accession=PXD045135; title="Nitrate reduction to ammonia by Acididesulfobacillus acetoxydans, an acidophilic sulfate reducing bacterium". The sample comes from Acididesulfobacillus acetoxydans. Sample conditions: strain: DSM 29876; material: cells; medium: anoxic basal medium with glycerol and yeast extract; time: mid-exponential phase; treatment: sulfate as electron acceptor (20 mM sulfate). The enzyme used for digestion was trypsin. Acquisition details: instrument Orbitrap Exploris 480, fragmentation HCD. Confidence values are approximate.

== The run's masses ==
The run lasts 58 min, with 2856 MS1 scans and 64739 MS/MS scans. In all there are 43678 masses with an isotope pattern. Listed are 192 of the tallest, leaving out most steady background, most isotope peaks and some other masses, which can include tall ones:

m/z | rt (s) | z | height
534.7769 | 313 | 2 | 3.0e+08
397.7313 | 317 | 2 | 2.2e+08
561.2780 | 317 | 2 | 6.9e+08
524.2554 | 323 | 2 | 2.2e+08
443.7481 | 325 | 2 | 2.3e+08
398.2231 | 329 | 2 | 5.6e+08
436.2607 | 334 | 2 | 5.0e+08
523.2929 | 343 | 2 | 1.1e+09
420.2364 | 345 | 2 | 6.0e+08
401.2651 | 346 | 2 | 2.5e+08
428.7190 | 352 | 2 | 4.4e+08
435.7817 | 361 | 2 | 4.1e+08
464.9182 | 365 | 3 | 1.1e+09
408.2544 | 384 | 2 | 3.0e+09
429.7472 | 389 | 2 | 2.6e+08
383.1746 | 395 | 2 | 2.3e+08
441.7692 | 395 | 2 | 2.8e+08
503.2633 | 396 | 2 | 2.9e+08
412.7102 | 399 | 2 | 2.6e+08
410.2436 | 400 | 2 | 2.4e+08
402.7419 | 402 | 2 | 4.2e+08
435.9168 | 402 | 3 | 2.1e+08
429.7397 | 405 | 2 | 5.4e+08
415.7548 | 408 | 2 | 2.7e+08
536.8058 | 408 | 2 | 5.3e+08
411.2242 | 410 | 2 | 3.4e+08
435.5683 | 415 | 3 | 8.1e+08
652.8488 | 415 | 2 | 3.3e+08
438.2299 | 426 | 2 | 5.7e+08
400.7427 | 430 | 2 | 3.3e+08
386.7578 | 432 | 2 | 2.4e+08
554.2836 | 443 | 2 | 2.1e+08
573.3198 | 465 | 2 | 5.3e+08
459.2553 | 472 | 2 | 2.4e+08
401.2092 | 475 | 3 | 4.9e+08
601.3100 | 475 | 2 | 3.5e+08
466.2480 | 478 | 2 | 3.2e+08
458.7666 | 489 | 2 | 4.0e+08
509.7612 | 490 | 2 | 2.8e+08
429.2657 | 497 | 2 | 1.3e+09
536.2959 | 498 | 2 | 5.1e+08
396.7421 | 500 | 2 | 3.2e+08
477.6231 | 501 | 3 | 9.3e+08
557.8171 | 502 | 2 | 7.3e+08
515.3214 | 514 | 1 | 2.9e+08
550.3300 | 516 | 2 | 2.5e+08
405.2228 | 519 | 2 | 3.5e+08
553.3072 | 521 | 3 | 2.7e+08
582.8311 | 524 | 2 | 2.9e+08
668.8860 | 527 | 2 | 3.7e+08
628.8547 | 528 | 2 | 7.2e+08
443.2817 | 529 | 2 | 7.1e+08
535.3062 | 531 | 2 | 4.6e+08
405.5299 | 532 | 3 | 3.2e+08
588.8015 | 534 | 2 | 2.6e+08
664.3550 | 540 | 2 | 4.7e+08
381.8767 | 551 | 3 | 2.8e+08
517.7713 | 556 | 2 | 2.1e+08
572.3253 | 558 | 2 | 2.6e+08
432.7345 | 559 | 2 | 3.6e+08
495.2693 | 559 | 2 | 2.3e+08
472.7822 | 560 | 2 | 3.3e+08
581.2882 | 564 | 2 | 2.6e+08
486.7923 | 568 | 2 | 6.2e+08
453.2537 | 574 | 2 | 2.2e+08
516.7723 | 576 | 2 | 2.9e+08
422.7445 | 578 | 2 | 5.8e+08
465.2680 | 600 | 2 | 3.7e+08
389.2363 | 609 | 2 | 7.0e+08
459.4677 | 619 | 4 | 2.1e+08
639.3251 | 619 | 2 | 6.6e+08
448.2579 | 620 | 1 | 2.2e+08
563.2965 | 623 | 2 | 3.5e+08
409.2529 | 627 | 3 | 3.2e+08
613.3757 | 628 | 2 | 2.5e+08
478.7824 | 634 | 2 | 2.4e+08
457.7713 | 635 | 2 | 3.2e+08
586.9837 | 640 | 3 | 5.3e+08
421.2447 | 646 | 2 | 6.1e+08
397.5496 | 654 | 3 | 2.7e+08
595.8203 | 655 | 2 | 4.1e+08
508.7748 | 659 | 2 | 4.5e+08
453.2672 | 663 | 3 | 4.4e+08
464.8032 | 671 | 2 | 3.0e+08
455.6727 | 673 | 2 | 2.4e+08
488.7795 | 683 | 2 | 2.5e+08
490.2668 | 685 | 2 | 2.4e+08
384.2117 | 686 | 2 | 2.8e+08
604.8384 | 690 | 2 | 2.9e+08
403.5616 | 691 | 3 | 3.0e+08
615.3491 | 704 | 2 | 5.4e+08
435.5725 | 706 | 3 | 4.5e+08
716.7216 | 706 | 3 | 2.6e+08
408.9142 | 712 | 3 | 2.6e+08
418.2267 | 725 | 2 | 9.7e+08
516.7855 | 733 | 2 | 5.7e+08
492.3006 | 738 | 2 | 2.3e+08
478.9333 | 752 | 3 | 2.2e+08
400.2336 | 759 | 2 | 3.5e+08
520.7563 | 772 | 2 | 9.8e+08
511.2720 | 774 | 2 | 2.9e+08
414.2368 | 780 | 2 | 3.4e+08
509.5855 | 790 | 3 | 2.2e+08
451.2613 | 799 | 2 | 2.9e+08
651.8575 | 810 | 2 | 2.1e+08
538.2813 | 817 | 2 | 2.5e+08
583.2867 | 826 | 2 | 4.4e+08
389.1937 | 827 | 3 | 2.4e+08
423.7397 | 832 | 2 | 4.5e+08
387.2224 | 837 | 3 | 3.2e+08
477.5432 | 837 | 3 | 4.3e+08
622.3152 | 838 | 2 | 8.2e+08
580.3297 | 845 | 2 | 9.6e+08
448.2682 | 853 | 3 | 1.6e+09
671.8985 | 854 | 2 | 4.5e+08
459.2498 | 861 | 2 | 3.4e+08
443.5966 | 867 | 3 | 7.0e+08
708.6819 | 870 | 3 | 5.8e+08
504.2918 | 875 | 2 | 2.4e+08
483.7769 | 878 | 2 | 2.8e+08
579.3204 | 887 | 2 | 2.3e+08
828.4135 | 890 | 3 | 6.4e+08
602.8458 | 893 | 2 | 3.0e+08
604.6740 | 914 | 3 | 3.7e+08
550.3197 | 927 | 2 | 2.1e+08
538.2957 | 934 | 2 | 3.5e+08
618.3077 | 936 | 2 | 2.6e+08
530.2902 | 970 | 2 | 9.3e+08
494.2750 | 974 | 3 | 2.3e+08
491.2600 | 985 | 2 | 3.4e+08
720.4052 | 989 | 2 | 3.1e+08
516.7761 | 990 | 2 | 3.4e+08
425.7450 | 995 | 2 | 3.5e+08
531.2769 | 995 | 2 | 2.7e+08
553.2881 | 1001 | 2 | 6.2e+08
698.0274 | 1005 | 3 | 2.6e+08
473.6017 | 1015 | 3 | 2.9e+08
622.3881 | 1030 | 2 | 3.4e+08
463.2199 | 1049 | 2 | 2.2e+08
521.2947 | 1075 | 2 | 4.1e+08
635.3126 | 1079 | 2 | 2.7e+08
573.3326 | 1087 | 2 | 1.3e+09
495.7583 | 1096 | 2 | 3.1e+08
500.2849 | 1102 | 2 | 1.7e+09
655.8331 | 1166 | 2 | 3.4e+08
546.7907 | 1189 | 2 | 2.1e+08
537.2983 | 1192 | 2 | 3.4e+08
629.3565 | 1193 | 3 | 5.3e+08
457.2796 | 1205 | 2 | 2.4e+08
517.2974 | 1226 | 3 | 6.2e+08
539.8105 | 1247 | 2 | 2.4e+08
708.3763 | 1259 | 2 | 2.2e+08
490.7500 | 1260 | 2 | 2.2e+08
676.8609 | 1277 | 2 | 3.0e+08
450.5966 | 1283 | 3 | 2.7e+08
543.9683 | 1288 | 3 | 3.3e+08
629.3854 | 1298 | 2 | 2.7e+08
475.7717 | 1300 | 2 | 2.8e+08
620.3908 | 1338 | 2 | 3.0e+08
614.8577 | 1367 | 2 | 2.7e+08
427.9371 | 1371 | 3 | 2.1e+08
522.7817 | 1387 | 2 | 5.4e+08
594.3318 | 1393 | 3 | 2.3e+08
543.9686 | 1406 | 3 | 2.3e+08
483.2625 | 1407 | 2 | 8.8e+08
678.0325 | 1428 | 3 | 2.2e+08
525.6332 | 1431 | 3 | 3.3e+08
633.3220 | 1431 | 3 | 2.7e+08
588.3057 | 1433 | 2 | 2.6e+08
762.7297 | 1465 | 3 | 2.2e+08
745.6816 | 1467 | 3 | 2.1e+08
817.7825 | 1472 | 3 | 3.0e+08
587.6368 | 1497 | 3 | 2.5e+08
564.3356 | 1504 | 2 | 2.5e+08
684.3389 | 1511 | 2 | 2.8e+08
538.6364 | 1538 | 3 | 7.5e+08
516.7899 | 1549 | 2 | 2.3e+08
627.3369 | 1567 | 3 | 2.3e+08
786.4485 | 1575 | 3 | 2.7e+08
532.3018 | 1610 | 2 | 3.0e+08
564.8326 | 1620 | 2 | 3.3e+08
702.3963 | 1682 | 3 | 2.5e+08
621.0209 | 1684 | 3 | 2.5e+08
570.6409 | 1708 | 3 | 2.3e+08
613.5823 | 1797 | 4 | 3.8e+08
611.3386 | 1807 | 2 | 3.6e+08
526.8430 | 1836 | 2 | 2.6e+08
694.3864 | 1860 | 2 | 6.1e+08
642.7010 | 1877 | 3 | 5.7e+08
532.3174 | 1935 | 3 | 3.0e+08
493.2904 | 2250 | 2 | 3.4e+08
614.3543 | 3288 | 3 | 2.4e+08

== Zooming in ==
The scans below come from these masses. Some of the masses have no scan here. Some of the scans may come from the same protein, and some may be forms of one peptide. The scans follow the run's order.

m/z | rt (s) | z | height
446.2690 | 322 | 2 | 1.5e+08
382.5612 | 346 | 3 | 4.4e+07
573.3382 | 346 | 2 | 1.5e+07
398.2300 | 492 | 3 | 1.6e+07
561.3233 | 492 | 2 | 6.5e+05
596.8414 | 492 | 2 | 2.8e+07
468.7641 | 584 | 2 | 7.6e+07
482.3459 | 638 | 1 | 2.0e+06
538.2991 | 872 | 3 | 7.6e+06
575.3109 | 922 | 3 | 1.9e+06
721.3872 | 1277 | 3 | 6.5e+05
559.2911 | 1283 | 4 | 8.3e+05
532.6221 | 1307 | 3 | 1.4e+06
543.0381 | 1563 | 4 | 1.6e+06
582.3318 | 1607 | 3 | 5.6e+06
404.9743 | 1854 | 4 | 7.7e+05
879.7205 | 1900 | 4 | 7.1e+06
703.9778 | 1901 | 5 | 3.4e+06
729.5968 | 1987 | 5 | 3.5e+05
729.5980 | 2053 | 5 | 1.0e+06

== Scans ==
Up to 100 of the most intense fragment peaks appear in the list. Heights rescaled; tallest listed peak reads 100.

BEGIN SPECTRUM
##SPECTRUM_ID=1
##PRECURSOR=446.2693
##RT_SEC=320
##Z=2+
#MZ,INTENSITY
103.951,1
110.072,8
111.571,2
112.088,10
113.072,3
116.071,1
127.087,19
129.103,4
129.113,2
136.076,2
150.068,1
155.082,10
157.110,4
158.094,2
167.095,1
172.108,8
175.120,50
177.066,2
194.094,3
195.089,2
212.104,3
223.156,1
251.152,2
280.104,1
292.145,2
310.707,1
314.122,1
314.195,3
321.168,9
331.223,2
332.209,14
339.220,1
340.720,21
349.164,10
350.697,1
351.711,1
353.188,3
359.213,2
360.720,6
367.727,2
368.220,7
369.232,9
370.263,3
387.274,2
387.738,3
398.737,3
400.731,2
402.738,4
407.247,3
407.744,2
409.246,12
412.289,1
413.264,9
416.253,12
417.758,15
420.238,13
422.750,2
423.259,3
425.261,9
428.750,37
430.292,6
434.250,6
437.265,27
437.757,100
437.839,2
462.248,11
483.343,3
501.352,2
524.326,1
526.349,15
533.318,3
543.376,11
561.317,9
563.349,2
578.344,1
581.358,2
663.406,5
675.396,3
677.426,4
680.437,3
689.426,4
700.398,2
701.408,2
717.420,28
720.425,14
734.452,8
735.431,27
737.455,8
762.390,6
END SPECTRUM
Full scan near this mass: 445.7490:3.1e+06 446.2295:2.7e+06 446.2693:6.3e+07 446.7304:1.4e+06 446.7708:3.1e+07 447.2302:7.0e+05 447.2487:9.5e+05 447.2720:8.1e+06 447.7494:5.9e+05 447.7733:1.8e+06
Fragment ions:
175.120 y1
331.223 y2
430.292 y3
543.376 y4
680.437 y5
340.720 y5^2
737.455 y6
369.232 y6^2
417.758 y7^2
155.082 b2
212.104 b3
349.164 b4
462.248 b5
561.317 b6
717.420 b7
359.213 b7^2
157.110 y1-H2O
158.094 y1-NH3
314.195 y2-NH3
413.264 y3-NH3
526.349 y4-NH3
663.406 y5-NH3
332.209 y5-NH3^2
720.425 y6-NH3
360.720 y6-NH3^2
409.246 y7-NH3^2
194.094 b3-H2O
700.398 b7-NH3
350.697 b7-NH3^2
127.087 a2
321.168 a4
434.250 a5
689.426 a7
437.265 p-H2O^2
437.757 p-NH3^2
167.095 int. GH-CO
195.089 int. GH
223.156 int. HL-CO
251.152 int. HL
292.145 int. PGH
110.072 imm(H)
112.088 imm(R-NH3)
129.113 imm(R)
Rank 1: GPGHLVRR
Certainty: near certain

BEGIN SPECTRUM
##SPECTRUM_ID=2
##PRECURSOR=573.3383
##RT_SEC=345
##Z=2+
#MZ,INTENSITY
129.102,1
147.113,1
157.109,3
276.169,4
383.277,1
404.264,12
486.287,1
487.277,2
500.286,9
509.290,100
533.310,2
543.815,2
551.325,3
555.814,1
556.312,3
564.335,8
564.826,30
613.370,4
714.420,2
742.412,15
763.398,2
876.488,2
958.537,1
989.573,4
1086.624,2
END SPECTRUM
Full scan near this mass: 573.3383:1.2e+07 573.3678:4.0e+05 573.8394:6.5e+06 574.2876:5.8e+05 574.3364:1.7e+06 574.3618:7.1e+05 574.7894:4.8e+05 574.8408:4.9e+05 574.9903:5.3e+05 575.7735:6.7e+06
Fragment ions:
147.113 y1
404.264 y3
533.310 y4
763.398 y6
876.488 y7
989.573 y8
383.277 b3
613.370 b5
742.412 b6
500.286 b8^2
129.102 y1-H2O
486.287 y8-H2O^2
714.420 a6
564.335 p-H2O^2
564.826 p-NH3^2
Rank 1: RIITEETRK
Certainty: near certain

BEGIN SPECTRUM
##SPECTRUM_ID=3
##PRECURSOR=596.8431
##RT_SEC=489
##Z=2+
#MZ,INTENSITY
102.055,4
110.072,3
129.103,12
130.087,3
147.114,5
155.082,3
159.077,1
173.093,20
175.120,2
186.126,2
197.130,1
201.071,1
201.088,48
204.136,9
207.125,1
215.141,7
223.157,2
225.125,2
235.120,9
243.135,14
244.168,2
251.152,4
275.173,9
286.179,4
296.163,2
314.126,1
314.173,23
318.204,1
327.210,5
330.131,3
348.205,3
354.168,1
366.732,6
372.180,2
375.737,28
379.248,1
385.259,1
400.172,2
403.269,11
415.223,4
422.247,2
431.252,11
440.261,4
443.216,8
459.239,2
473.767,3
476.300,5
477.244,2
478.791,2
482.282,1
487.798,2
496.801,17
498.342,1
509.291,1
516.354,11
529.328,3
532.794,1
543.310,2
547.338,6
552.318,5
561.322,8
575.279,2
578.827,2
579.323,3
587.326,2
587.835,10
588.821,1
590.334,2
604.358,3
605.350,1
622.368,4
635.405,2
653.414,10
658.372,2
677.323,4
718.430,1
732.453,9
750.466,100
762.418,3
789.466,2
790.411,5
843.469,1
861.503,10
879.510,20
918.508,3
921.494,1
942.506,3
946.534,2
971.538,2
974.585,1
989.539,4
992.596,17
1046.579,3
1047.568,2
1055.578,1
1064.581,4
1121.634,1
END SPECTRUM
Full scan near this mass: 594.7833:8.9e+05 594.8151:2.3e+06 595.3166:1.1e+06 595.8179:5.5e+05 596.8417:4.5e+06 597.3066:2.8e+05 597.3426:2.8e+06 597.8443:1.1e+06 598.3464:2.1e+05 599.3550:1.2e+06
Fragment ions:
147.114 y1
204.136 y2
275.173 y3
403.269 y4
516.354 y5
653.414 y6
327.210 y6^2
750.466 y7
375.737 y7^2
879.510 y8
440.261 y8^2
992.596 y9
496.801 y9^2
1121.634 y10
561.322 y10^2
201.088 b2
314.173 b3
443.216 b4
677.323 b6
790.411 b7
918.508 b8
989.539 b9
129.103 y1-H2O
130.087 y1-NH3
186.126 y2-H2O
385.259 y4-H2O
861.503 y8-H2O
431.252 y8-H2O^2
974.585 y9-H2O
487.798 y9-H2O^2
552.318 y10-H2O^2
296.163 b3-H2O
971.538 b9-H2O
173.093 a2
286.179 a3
415.223 a4
762.418 a7
587.835 p-H2O^2
207.125 int. PH-CO
215.141 int. EI-CO
223.157 int. HL-CO
225.125 int. EI-H2O
235.120 int. PH
243.135 int. EI
251.152 int. HL
348.205 int. PHL
354.168 int. EIE-H2O
372.180 int. EIE
379.248 int. HLK
476.300 int. PHLK
477.244 int. IEPH
547.338 int. PHLKA
604.358 int. PHLKAG
102.055 imm(E)
110.072 imm(H)
Rank 1: AEIEPHLKAGK
Certainty: near certain

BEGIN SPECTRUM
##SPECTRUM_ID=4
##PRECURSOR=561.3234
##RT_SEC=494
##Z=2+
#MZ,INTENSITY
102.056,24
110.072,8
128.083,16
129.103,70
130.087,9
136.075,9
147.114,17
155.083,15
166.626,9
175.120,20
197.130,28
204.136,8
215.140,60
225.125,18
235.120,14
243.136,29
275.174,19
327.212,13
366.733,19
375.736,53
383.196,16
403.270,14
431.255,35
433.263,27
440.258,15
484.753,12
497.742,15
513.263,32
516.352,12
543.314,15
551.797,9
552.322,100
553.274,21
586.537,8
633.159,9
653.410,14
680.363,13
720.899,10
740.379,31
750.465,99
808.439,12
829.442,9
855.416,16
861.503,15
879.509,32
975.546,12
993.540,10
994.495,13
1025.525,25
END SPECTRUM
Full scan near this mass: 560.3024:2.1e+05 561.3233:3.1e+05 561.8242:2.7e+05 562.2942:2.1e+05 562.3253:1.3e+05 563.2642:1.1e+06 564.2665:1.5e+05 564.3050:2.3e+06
Compared with scan 3, the neutral mass is about 71.04 Da lighter. The two peak together, so the shorter may have broken off the longer in the ion source. The peaks in common include scan 3's y4, y5, y6, y6^2, y7, y7^2, y8 and y8^2. Moved by the same mass: scan 3's b3 to 243.136 (b2 here).
Fragment ions:
147.114 y1
204.136 y2
275.174 y3
403.270 y4
516.352 y5
653.410 y6
327.212 y6^2
750.465 y7
375.736 y7^2
879.509 y8
440.258 y8^2
243.136 b2
975.546 b9
129.103 y1-H2O
130.087 y1-NH3
861.503 y8-H2O
431.255 y8-H2O^2
225.125 b2-H2O
102.056 a1
215.140 a2
552.322 p-H2O^2
235.120 int. PH
110.072 imm(H)
Rank 1: EIEPHLKAGK
Certainty: near certain

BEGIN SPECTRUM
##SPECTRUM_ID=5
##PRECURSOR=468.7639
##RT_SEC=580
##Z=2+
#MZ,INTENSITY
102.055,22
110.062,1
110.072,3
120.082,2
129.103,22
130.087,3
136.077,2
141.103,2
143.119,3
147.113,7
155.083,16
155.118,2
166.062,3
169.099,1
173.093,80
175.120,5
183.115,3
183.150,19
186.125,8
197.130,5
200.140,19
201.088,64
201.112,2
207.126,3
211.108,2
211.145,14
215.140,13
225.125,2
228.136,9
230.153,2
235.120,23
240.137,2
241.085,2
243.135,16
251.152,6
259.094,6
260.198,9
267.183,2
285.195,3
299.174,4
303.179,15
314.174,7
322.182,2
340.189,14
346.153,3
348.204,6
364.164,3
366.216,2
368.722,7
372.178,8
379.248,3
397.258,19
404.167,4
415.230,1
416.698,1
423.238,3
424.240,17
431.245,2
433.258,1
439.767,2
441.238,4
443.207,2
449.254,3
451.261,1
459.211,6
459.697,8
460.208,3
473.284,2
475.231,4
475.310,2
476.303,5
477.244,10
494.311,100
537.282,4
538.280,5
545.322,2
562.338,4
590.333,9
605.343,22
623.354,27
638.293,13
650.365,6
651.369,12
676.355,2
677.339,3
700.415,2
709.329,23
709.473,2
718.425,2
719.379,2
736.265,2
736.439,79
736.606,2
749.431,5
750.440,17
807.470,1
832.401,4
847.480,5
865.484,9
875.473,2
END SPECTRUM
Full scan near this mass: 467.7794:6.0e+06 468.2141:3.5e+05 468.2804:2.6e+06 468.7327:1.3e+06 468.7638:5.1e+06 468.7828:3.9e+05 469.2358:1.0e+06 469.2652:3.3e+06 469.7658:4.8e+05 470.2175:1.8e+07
Compared with scan 3, this peptide measures about 256.16 Da lighter. The peaks in common include scan 3's b2, b3 and y1. Shifted by that mass: that scan's y5 to 260.198 (y2 here), y6 to 397.258 (y3 here), y7 to 494.311 (y4 here), y8 to 623.354 (y5 here), y9 to 736.439 (y6 here).
Fragment ions:
147.113 y1
260.198 y2
397.258 y3
494.311 y4
623.354 y5
736.439 y6
368.722 y6^2
865.484 y7
201.088 b2
314.174 b3
129.103 y1-H2O
130.087 y1-NH3
379.248 y3-H2O
476.303 y4-H2O
605.343 y5-H2O
303.179 y5-H2O^2
718.425 y6-H2O
424.240 y7-H2O^2
173.093 a2
207.126 int. PH-CO
215.140 int. EI-CO
225.125 int. EI-H2O
235.120 int. PH
243.135 int. EI
251.152 int. HL
340.189 int. IEP
346.153 int. EPH-H2O
348.204 int. PHL
364.164 int. EPH
372.178 int. EIE
477.244 int. IEPH
102.055 imm(E)
110.072 imm(H)
Rank 1: AEIEPHLK
Certainty: near certain
Looks chimeric with: GKVINTFR, 2+, precursor 467.78. Ions: y1 175.120, b2 186.125, b3 285.195, y3 423.238, y4 537.282, y5 650.365, y6 749.431

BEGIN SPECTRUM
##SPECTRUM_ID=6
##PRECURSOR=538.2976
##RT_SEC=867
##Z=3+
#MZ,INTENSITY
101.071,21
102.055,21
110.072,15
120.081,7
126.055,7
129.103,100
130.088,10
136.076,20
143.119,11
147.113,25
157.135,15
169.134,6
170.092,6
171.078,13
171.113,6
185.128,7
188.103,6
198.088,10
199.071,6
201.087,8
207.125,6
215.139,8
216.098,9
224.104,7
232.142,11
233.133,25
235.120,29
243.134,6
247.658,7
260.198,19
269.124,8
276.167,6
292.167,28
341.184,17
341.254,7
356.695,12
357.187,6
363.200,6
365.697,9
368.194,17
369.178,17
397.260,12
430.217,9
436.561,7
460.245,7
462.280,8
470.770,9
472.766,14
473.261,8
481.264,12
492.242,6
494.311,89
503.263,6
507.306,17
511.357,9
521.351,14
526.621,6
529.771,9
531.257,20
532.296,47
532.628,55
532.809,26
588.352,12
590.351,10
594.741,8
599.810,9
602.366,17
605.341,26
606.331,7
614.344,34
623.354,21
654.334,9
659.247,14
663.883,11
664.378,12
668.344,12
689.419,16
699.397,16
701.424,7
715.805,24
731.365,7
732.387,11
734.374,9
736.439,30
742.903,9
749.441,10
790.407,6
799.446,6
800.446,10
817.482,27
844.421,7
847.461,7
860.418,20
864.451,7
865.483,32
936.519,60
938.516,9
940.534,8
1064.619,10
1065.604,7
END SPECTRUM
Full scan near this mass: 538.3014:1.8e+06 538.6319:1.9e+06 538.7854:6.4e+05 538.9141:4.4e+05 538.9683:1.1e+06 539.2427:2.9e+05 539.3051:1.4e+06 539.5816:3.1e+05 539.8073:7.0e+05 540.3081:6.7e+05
Against scan 5, this peptide measures about 676.36 Da heavier. Recurring here: that scan's y1, y2, y3, y4, y5, y6 and y7.
Fragment ions:
147.113 y1
260.198 y2
397.260 y3
494.311 y4
247.658 y4^2
623.354 y5
736.439 y6
865.483 y7
936.519 y8
1064.619 y9
532.809 y9^2
614.344 y10^2
663.883 y11^2
699.397 y12^2
216.098 b2
129.103 y1-H2O
130.088 y1-NH3
605.341 y5-H2O
606.331 y5-NH3
198.088 b2-H2O
199.071 b2-NH3
269.124 b3-H2O
368.194 b4-H2O
369.178 b4-NH3
531.257 b5-H2O
365.697 b7-H2O^2
860.418 b8-NH3
430.217 b8-H2O^2
599.810 b11-H2O^2
668.344 b12-H2O^2
101.071 a1
188.103 a2
532.296 p-H2O^3
532.628 p-NH3^3
143.119 int. AV-CO
171.113 int. AV
201.087 int. AE
207.125 int. PH-CO
215.139 int. EI-CO
235.120 int. PH
243.134 int. EI
292.167 int. YK
102.055 imm(E)
110.072 imm(H)
136.076 imm(Y)
664.378 y11^2 isotope
Rank 1: QSAVYKAEIEPHLK
Certainty: near certain

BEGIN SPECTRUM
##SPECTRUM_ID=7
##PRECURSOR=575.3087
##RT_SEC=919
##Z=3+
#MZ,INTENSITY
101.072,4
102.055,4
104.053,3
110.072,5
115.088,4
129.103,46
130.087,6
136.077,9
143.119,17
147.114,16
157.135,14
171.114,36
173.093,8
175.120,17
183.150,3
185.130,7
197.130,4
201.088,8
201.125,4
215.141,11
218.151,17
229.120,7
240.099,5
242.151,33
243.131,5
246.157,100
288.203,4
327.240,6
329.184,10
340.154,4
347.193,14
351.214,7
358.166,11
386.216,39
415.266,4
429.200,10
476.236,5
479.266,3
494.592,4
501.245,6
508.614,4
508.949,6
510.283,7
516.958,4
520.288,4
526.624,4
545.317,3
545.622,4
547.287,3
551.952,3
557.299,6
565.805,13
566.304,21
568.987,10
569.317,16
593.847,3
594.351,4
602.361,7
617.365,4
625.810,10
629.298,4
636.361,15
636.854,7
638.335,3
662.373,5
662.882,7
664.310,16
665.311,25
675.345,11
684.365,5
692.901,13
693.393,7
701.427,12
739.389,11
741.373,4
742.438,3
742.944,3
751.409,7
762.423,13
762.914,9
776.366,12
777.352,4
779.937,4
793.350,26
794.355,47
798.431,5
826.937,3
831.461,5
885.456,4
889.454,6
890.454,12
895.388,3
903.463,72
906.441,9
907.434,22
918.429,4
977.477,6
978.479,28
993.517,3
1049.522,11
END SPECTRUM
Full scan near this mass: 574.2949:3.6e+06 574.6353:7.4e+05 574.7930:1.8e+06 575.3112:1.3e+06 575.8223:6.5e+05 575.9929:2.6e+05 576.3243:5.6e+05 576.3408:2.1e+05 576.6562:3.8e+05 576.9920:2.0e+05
Fragment ions:
175.120 y1
288.203 y2
602.361 y5
701.427 y6
351.214 y6^2
415.266 y7^2
593.847 y10^2
662.373 y11^2
762.423 y13^2
508.614 y13^3
826.937 y14^2
201.088 b2
895.388 b8
173.093 a2
102.055 imm(E)
110.072 imm(H)
508.949 y13^3 isotope
594.351 y10^2 isotope
Rank 1: AEAEHQ[Deamidated]VEKVGKELR
Certainty: likely

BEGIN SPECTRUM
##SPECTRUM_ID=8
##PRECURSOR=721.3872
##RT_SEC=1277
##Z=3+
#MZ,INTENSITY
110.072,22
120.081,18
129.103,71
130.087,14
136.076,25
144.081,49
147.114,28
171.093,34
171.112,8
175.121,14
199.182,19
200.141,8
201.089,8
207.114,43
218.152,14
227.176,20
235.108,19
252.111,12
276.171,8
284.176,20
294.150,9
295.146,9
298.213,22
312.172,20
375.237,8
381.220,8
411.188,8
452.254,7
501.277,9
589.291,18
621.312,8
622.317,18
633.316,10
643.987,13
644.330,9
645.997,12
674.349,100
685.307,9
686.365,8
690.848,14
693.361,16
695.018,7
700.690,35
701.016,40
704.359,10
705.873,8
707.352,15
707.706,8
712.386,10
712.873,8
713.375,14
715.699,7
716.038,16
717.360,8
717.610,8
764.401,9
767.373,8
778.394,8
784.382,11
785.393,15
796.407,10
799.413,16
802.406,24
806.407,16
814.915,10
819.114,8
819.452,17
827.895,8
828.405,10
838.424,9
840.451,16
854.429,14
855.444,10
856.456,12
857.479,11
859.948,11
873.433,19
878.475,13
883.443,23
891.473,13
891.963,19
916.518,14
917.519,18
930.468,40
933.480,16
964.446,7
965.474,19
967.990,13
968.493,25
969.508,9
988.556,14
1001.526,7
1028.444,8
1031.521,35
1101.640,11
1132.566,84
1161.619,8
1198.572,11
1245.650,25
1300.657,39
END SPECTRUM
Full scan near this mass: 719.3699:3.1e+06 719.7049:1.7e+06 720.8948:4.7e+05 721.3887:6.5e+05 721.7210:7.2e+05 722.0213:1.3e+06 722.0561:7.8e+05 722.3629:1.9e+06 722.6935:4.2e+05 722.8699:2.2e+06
Fragment ions:
147.114 y1
218.152 y2
381.220 y3
452.254 y4
375.237 y7^2
501.277 y9^2
693.361 y14^2
814.915 y16^2
883.443 y17^2
622.317 y18^3
968.493 y19^2
645.997 y19^3
227.176 b2
298.213 b3
1161.619 b12
707.352 b14^2
799.413 b16^2
891.473 b18^2
129.103 y1-H2O
130.087 y1-NH3
200.141 y2-H2O
806.407 y16-NH3^2
199.182 a2
110.072 imm(H)
136.076 imm(Y)
Rank 1: LIAVHQDAGGQAHDLALAYAK
Certainty: near certain

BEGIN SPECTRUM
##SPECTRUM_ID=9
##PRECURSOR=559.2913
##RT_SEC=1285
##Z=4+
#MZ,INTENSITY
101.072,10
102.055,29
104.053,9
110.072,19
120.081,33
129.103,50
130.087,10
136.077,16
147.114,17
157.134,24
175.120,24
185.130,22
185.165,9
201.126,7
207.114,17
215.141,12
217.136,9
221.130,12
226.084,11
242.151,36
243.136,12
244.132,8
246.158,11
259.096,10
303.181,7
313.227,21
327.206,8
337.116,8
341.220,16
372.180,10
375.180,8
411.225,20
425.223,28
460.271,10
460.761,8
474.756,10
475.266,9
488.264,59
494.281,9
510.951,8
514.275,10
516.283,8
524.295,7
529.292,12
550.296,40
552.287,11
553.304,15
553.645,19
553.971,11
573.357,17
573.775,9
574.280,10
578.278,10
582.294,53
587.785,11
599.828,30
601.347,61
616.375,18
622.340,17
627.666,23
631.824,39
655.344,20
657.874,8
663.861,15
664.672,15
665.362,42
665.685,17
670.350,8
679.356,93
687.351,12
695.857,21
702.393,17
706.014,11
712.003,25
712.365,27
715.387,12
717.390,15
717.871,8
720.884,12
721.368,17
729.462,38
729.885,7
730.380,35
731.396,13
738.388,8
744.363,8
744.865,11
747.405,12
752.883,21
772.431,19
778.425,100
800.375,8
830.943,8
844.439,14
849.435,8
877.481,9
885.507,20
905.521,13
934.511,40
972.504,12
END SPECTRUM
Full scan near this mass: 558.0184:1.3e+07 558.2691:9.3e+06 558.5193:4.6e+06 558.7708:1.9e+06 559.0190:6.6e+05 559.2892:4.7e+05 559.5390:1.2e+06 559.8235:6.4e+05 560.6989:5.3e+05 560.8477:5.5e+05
Fragment ions:
175.120 y1
246.158 y2
578.278 y5
582.294 y10^2
631.824 y11^2
695.857 y12^2
752.883 y13^2
375.180 b2
488.264 b3
601.347 b4
730.380 b5
844.439 b6
972.504 b7
687.351 b17^3
514.275 y5-CH4SO
550.296 y10-CH4SO^2
573.775 y10-NH3^2
599.828 y11-CH4SO^2
663.861 y12-CH4SO^2
720.884 y13-CH4SO^2
744.363 y13-NH3^2
460.271 a3
573.357 a4
702.393 a5
101.072 imm(Q)
102.055 imm(E)
104.053 imm(M)
120.081 imm(F)
574.280 y10-NH3^2 isotope
744.865 y13-NH3^2 isotope
Rank 1: RW[Dioxidation]LLENQVNRPAFNAM[Oxidation]AR
Certainty: very likely

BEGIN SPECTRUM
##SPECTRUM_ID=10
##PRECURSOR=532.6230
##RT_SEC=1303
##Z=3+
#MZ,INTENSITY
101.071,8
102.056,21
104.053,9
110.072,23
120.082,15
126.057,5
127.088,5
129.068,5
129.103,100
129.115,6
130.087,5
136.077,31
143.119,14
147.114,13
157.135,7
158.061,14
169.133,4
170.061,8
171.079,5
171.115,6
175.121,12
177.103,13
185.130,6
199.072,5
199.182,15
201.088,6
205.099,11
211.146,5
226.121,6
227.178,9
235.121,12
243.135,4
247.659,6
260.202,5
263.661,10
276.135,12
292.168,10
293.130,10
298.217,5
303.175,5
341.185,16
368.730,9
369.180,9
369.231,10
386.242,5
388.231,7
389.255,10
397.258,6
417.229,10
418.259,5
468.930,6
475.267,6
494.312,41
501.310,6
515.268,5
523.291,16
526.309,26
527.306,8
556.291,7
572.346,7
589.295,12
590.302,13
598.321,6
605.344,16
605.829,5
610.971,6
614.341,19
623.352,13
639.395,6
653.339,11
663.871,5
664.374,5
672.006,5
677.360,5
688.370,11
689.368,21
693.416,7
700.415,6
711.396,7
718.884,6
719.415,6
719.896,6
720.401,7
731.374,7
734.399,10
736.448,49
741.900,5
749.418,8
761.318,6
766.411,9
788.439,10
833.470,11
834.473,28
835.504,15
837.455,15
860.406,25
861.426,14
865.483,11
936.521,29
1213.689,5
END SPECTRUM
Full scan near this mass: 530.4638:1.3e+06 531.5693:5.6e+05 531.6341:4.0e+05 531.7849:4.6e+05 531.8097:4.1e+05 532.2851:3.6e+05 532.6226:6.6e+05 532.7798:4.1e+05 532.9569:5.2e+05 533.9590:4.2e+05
Against scan 6, this peptide measures about 17.02 Da lighter. Shared peaks include that scan's y4, y4^2, y5, y6, y7, y8, y10^2 and y11^2. Shifted by that mass: scan 6's b2 to 199.072.
Fragment ions:
147.114 y1
260.202 y2
397.258 y3
494.312 y4
247.659 y4^2
623.352 y5
736.448 y6
368.730 y6^2
865.483 y7
936.521 y8
614.341 y10^2
663.871 y11^2
199.072 b2
369.180 b4
731.374 b7
129.103 y1-H2O
130.087 y1-NH3
605.344 y5-H2O
303.175 y5-H2O^2
719.415 y6-NH3
605.829 y10-NH3^2
734.399 y13-NH3^2
171.079 a2
341.185 a4
101.071 imm(Q)
102.056 imm(E)
110.072 imm(H)
136.077 imm(Y)
664.374 y11^2 isotope
Rank 1: [Gln->pyro-Glu]-QSAVYKAEIEPHLK
Certainty: near certain

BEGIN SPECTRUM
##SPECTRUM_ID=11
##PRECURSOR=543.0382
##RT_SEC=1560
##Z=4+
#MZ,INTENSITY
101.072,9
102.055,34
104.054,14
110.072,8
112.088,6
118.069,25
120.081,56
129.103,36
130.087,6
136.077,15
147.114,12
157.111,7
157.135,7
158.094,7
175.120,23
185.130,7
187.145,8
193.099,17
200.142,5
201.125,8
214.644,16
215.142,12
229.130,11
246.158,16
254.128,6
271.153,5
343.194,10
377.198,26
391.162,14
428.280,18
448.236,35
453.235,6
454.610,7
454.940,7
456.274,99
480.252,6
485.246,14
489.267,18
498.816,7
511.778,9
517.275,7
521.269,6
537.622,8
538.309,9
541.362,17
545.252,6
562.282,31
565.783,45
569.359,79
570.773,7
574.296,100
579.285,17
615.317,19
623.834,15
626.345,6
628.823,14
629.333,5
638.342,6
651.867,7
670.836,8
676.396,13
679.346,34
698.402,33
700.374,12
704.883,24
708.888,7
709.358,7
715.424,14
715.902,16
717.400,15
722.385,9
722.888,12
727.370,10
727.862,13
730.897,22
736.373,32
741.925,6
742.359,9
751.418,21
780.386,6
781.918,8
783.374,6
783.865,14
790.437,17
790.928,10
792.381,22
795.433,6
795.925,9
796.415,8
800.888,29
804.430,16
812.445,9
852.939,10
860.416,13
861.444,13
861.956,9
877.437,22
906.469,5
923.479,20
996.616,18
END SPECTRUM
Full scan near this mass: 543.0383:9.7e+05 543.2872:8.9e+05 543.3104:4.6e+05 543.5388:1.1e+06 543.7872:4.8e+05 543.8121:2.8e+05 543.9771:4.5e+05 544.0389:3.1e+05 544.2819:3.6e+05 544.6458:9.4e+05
Fragment ions:
175.120 y1
246.158 y2
377.198 y3
448.236 y4
562.282 y5
780.386 y7
877.437 y8
517.275 y9^2
574.296 y10^2
623.834 y11^2
679.346 y12^2
453.235 y12^3
736.373 y13^2
800.888 y14^2
343.194 b2
456.274 b3
569.359 b4
698.402 b5
812.445 b6
923.479 b7
511.778 b8^2
730.897 b12^2
804.430 b13^2
157.111 y1-H2O
158.094 y1-NH3
229.130 y2-NH3
545.252 y5-NH3
860.416 y8-NH3
565.783 y10-NH3^2
615.317 y11-NH3^2
670.836 y12-NH3^2
727.862 y13-NH3^2
792.381 y14-NH3^2
638.342 b10-NH3^2
722.385 b12-NH3^2
795.433 b13-H2O^2
852.939 b14-NH3^2
428.280 a3
541.362 a4
271.153 int. NR
102.055 imm(E)
104.054 imm(M)
112.088 imm(R-NH3)
120.081 imm(F)
722.888 b12-NH3^2 isotope
Rank 1: RWLLENQ[Ammonia-loss]VNRPAFNAMAR
Certainty: likely
Also possible: RWLLENQVN[Ammonia-loss]RPAFNAMAR (long shot)
Localization is not certain.

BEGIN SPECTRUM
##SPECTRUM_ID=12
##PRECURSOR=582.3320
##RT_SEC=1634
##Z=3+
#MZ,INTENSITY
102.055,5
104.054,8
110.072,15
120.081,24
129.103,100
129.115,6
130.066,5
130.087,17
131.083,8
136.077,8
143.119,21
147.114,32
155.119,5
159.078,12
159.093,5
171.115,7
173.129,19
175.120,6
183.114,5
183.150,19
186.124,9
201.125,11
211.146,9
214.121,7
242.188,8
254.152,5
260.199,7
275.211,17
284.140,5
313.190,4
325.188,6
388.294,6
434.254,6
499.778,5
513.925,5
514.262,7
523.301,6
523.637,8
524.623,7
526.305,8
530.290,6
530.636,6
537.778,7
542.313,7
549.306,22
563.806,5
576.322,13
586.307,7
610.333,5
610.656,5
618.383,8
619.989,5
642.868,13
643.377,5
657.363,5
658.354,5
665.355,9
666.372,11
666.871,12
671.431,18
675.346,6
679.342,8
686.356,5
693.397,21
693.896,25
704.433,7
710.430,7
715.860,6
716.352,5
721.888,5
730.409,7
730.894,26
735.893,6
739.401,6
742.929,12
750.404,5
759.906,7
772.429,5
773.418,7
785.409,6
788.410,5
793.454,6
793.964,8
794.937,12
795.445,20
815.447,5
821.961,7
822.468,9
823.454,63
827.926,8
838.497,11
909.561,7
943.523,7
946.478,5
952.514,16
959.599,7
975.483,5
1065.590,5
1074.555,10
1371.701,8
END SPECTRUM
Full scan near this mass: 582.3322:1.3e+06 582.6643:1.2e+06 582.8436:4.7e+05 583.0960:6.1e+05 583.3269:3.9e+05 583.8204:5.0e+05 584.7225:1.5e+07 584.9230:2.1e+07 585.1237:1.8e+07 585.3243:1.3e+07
Fragment ions:
147.114 y1
275.211 y2
388.294 y3
671.431 y5
666.372 y10^2
730.894 y11^2
794.937 y12^2
823.454 y13^2
549.306 y13^3
943.523 b8
1074.555 b9
537.778 b9^2
586.307 b10^2
679.342 b11^2
735.893 b12^2
130.087 y1-NH3
657.363 y10-H2O^2
721.888 y11-H2O^2
795.445 b7-NH3
129.103 a2
576.322 p-H2O^3
102.055 imm(E)
104.054 imm(M)
129.115 imm(R)
159.093 imm(W)
666.871 y10^2 isotope
Rank 1: VGKELREMMPWLKK
Certainty: near certain

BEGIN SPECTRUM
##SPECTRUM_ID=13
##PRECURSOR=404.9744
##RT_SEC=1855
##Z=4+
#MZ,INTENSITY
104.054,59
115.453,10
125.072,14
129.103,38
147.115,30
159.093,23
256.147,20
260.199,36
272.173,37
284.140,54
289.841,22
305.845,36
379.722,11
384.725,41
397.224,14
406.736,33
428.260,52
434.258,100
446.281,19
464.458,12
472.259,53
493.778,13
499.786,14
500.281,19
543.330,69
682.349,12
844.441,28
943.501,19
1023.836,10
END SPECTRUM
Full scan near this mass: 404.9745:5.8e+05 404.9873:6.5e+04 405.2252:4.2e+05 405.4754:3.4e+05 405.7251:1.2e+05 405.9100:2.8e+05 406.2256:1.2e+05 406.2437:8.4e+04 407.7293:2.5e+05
Fragment ions:
147.115 y1
260.199 y2
446.281 y3
543.330 y4
272.173 y4^2
406.736 b7^2
943.501 b8
472.259 b8^2
129.103 a2
256.147 int. PW-CO
284.140 int. PW
397.224 int. PWL
104.054 imm(M)
159.093 imm(W)
Rank 1: VGKELREMMPWLK
Certainty: near certain

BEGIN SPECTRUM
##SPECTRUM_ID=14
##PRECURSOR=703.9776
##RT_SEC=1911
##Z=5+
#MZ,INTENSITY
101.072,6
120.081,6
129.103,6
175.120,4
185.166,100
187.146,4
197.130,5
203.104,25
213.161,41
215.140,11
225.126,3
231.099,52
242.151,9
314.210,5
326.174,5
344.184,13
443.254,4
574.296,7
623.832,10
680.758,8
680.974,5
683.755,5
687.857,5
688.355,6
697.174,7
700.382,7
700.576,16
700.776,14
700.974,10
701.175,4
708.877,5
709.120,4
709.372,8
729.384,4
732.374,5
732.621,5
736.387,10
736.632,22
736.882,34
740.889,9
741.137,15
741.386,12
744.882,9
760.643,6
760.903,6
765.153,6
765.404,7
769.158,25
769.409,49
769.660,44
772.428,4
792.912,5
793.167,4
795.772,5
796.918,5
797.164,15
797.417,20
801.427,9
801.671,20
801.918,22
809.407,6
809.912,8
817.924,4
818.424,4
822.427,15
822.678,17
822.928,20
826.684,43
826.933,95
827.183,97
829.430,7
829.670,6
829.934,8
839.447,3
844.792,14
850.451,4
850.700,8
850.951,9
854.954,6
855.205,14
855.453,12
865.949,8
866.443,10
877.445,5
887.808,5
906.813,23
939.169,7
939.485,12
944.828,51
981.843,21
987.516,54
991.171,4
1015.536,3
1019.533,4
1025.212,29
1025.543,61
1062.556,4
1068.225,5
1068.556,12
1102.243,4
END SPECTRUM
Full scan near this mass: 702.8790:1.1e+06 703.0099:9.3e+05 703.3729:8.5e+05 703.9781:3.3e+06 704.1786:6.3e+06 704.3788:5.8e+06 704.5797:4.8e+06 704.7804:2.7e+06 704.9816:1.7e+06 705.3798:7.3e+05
Fragment ions:
175.120 y1
877.445 y8
574.296 y10^2
623.832 y11^2
687.857 y12^2
744.882 y13^2
809.407 y14^2
865.949 y15^2
1015.536 y17^2
729.384 y18^3
795.772 y20^3
844.792 y21^3
887.808 y22^3
906.813 y23^3
944.828 y24^3
987.516 y25^3
1025.212 y26^3
1068.225 y27^3
213.161 b2
314.210 b3
443.254 b4
185.166 a2
700.382 p-H2O^5
700.576 p-NH3^5
326.174 int. LTE-H2O
344.184 int. LTE
101.072 imm(Q)
120.081 imm(F)
688.355 y12^2 isotope
700.776 p-NH3^5 isotope
700.974 p-NH3^5 2nd isotope
701.175 p-NH3^5 3rd isotope
809.912 y14^2 isotope
866.443 y15^2 isotope
1025.543 y26^3 isotope
1068.556 y27^3 isotope
Rank 1: VLTEIQNGEFAKRWLLENQVNRPAFNAMAR
Certainty: near certain

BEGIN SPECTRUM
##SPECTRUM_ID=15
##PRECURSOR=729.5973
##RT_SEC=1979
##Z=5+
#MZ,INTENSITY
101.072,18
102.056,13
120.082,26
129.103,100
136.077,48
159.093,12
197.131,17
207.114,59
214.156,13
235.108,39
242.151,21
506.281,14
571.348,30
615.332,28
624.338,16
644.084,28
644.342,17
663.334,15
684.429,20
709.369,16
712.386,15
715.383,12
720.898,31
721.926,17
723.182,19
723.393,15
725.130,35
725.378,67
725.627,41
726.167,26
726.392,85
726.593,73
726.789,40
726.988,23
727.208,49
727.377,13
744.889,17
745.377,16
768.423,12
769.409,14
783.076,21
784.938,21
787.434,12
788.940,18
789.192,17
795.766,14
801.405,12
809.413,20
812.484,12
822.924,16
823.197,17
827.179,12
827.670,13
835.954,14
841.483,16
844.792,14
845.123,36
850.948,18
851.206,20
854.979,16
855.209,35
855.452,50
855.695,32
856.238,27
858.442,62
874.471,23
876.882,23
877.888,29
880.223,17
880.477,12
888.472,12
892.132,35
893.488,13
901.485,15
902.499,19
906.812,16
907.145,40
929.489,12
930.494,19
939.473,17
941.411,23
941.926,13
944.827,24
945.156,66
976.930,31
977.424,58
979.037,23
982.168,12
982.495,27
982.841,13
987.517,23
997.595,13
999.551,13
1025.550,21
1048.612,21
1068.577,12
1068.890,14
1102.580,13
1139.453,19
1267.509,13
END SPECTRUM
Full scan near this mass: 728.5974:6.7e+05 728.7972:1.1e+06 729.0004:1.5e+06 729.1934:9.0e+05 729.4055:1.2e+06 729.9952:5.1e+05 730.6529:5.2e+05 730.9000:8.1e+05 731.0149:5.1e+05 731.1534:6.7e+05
Compared with scan 14, this peptide measures about 128.10 Da heavier. Shared peaks include that scan's y13^2, y14^2, y20^3, y21^3, y23^3, y24^3 and y25^3. Shifted by that mass: scan 14's b4 to 571.348 (b5 here).
Fragment ions:
744.889 y13^2
809.413 y14^2
615.332 y16^3
795.766 y20^3
844.792 y21^3
906.812 y23^3
944.827 y24^3
987.517 y25^3
571.348 b5
684.429 b6
812.484 b7
720.898 b13-H2O^2
101.072 imm(Q)
102.056 imm(E)
120.082 imm(F)
159.093 imm(W)
845.123 y21^3 isotope
907.145 y23^3 isotope
945.156 y24^3 isotope
Rank 1: KVLTEIQNGEFAKRWLLENQVNRPAFNAMAR
Certainty: very likely

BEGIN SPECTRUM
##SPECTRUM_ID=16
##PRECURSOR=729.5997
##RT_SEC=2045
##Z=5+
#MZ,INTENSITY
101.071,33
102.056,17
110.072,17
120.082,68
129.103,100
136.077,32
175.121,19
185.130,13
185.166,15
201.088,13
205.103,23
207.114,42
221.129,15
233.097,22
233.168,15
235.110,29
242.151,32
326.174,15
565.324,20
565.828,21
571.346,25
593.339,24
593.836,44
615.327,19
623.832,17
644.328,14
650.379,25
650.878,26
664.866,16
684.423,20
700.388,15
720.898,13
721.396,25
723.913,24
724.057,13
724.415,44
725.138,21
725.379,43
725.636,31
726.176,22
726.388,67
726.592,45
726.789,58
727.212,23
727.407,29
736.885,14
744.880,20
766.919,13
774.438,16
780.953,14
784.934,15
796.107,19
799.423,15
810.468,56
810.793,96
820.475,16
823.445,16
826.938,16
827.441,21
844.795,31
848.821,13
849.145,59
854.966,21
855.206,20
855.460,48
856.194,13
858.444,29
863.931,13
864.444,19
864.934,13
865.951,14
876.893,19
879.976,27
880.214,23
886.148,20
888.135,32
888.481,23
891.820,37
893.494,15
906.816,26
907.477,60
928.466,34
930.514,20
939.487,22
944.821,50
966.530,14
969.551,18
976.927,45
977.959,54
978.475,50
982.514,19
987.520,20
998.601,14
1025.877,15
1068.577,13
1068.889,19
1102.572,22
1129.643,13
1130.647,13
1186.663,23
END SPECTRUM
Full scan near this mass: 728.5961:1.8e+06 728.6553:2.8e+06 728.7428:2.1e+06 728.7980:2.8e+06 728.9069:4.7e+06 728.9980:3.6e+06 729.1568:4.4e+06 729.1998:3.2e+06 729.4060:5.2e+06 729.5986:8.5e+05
Same precursor as scan 15. Shared peaks include scan 15's b5, b6, y13^2, y16^3, y21^3, y23^3, y24^3 and y25^3.
Fragment ions:
175.121 y1
623.832 y11^2
744.880 y13^2
865.951 y15^2
615.327 y16^3
844.795 y21^3
906.816 y23^3
944.821 y24^3
987.520 y25^3
571.346 b5
684.423 b6
966.530 b9-NH3
720.898 b13-H2O^2
721.396 b13-NH3^2
726.176 p-NH3^5
101.071 imm(Q)
102.056 imm(E)
120.082 imm(F)
Rank 1: KVLTEIQNGEFAKRWLLENQVNRPAFNAMAR
Certainty: very likely

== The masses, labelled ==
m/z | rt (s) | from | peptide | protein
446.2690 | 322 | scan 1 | GPGHLVRR | ilvC
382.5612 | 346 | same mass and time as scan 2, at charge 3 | RIITEETRK | ilvC
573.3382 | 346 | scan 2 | RIITEETRK | ilvC
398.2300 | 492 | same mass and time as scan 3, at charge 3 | AEIEPHLKAGK | ilvC
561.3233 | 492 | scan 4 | EIEPHLKAGK | ilvC
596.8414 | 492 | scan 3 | AEIEPHLKAGK | ilvC
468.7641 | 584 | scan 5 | AEIEPHLK | ilvC
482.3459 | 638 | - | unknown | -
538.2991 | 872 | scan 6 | QSAVYKAEIEPHLK | ilvC
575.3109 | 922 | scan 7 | AEAEHQ[Deamidated]VEKVGKELR (uncertain) | ilvC, if the peptide is right
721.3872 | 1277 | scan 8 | LIAVHQDAGGQAHDLALAYAK | ilvC
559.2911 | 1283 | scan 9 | RW[Dioxidation]LLENQVNRPAFNAM[Oxidation]AR | ilvC
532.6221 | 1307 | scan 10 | [Gln->pyro-Glu]-QSAVYKAEIEPHLK | ilvC
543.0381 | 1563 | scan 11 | RWLLENQ[Ammonia-loss]VNRPAFNAMAR (site uncertain) | ilvC
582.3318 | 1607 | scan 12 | VGKELREMMPWLKK | ilvC
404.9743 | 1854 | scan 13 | VGKELREMMPWLK | ilvC
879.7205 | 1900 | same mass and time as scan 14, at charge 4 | VLTEIQNGEFAKRWLLENQVNRPAFNAMAR | ilvC
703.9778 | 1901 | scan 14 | VLTEIQNGEFAKRWLLENQVNRPAFNAMAR | ilvC
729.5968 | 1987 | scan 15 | KVLTEIQNGEFAKRWLLENQVNRPAFNAMAR | ilvC
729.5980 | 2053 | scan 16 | KVLTEIQNGEFAKRWLLENQVNRPAFNAMAR | ilvC

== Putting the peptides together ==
- Scans 1, 2, 3, 4, 5, 6, 8, 9, 10, 11, 12, 13, 14, 15 and 16: 12 peptides of Ketol-acid reductoisomerase (NADP(+)) (ilvC, A0A8S0XBV1). These scans cover residues 86-102, 132-139, 150-170, 265-273, 277-307 and 317-330 of its 333 residues. Scan 7 may belong here too.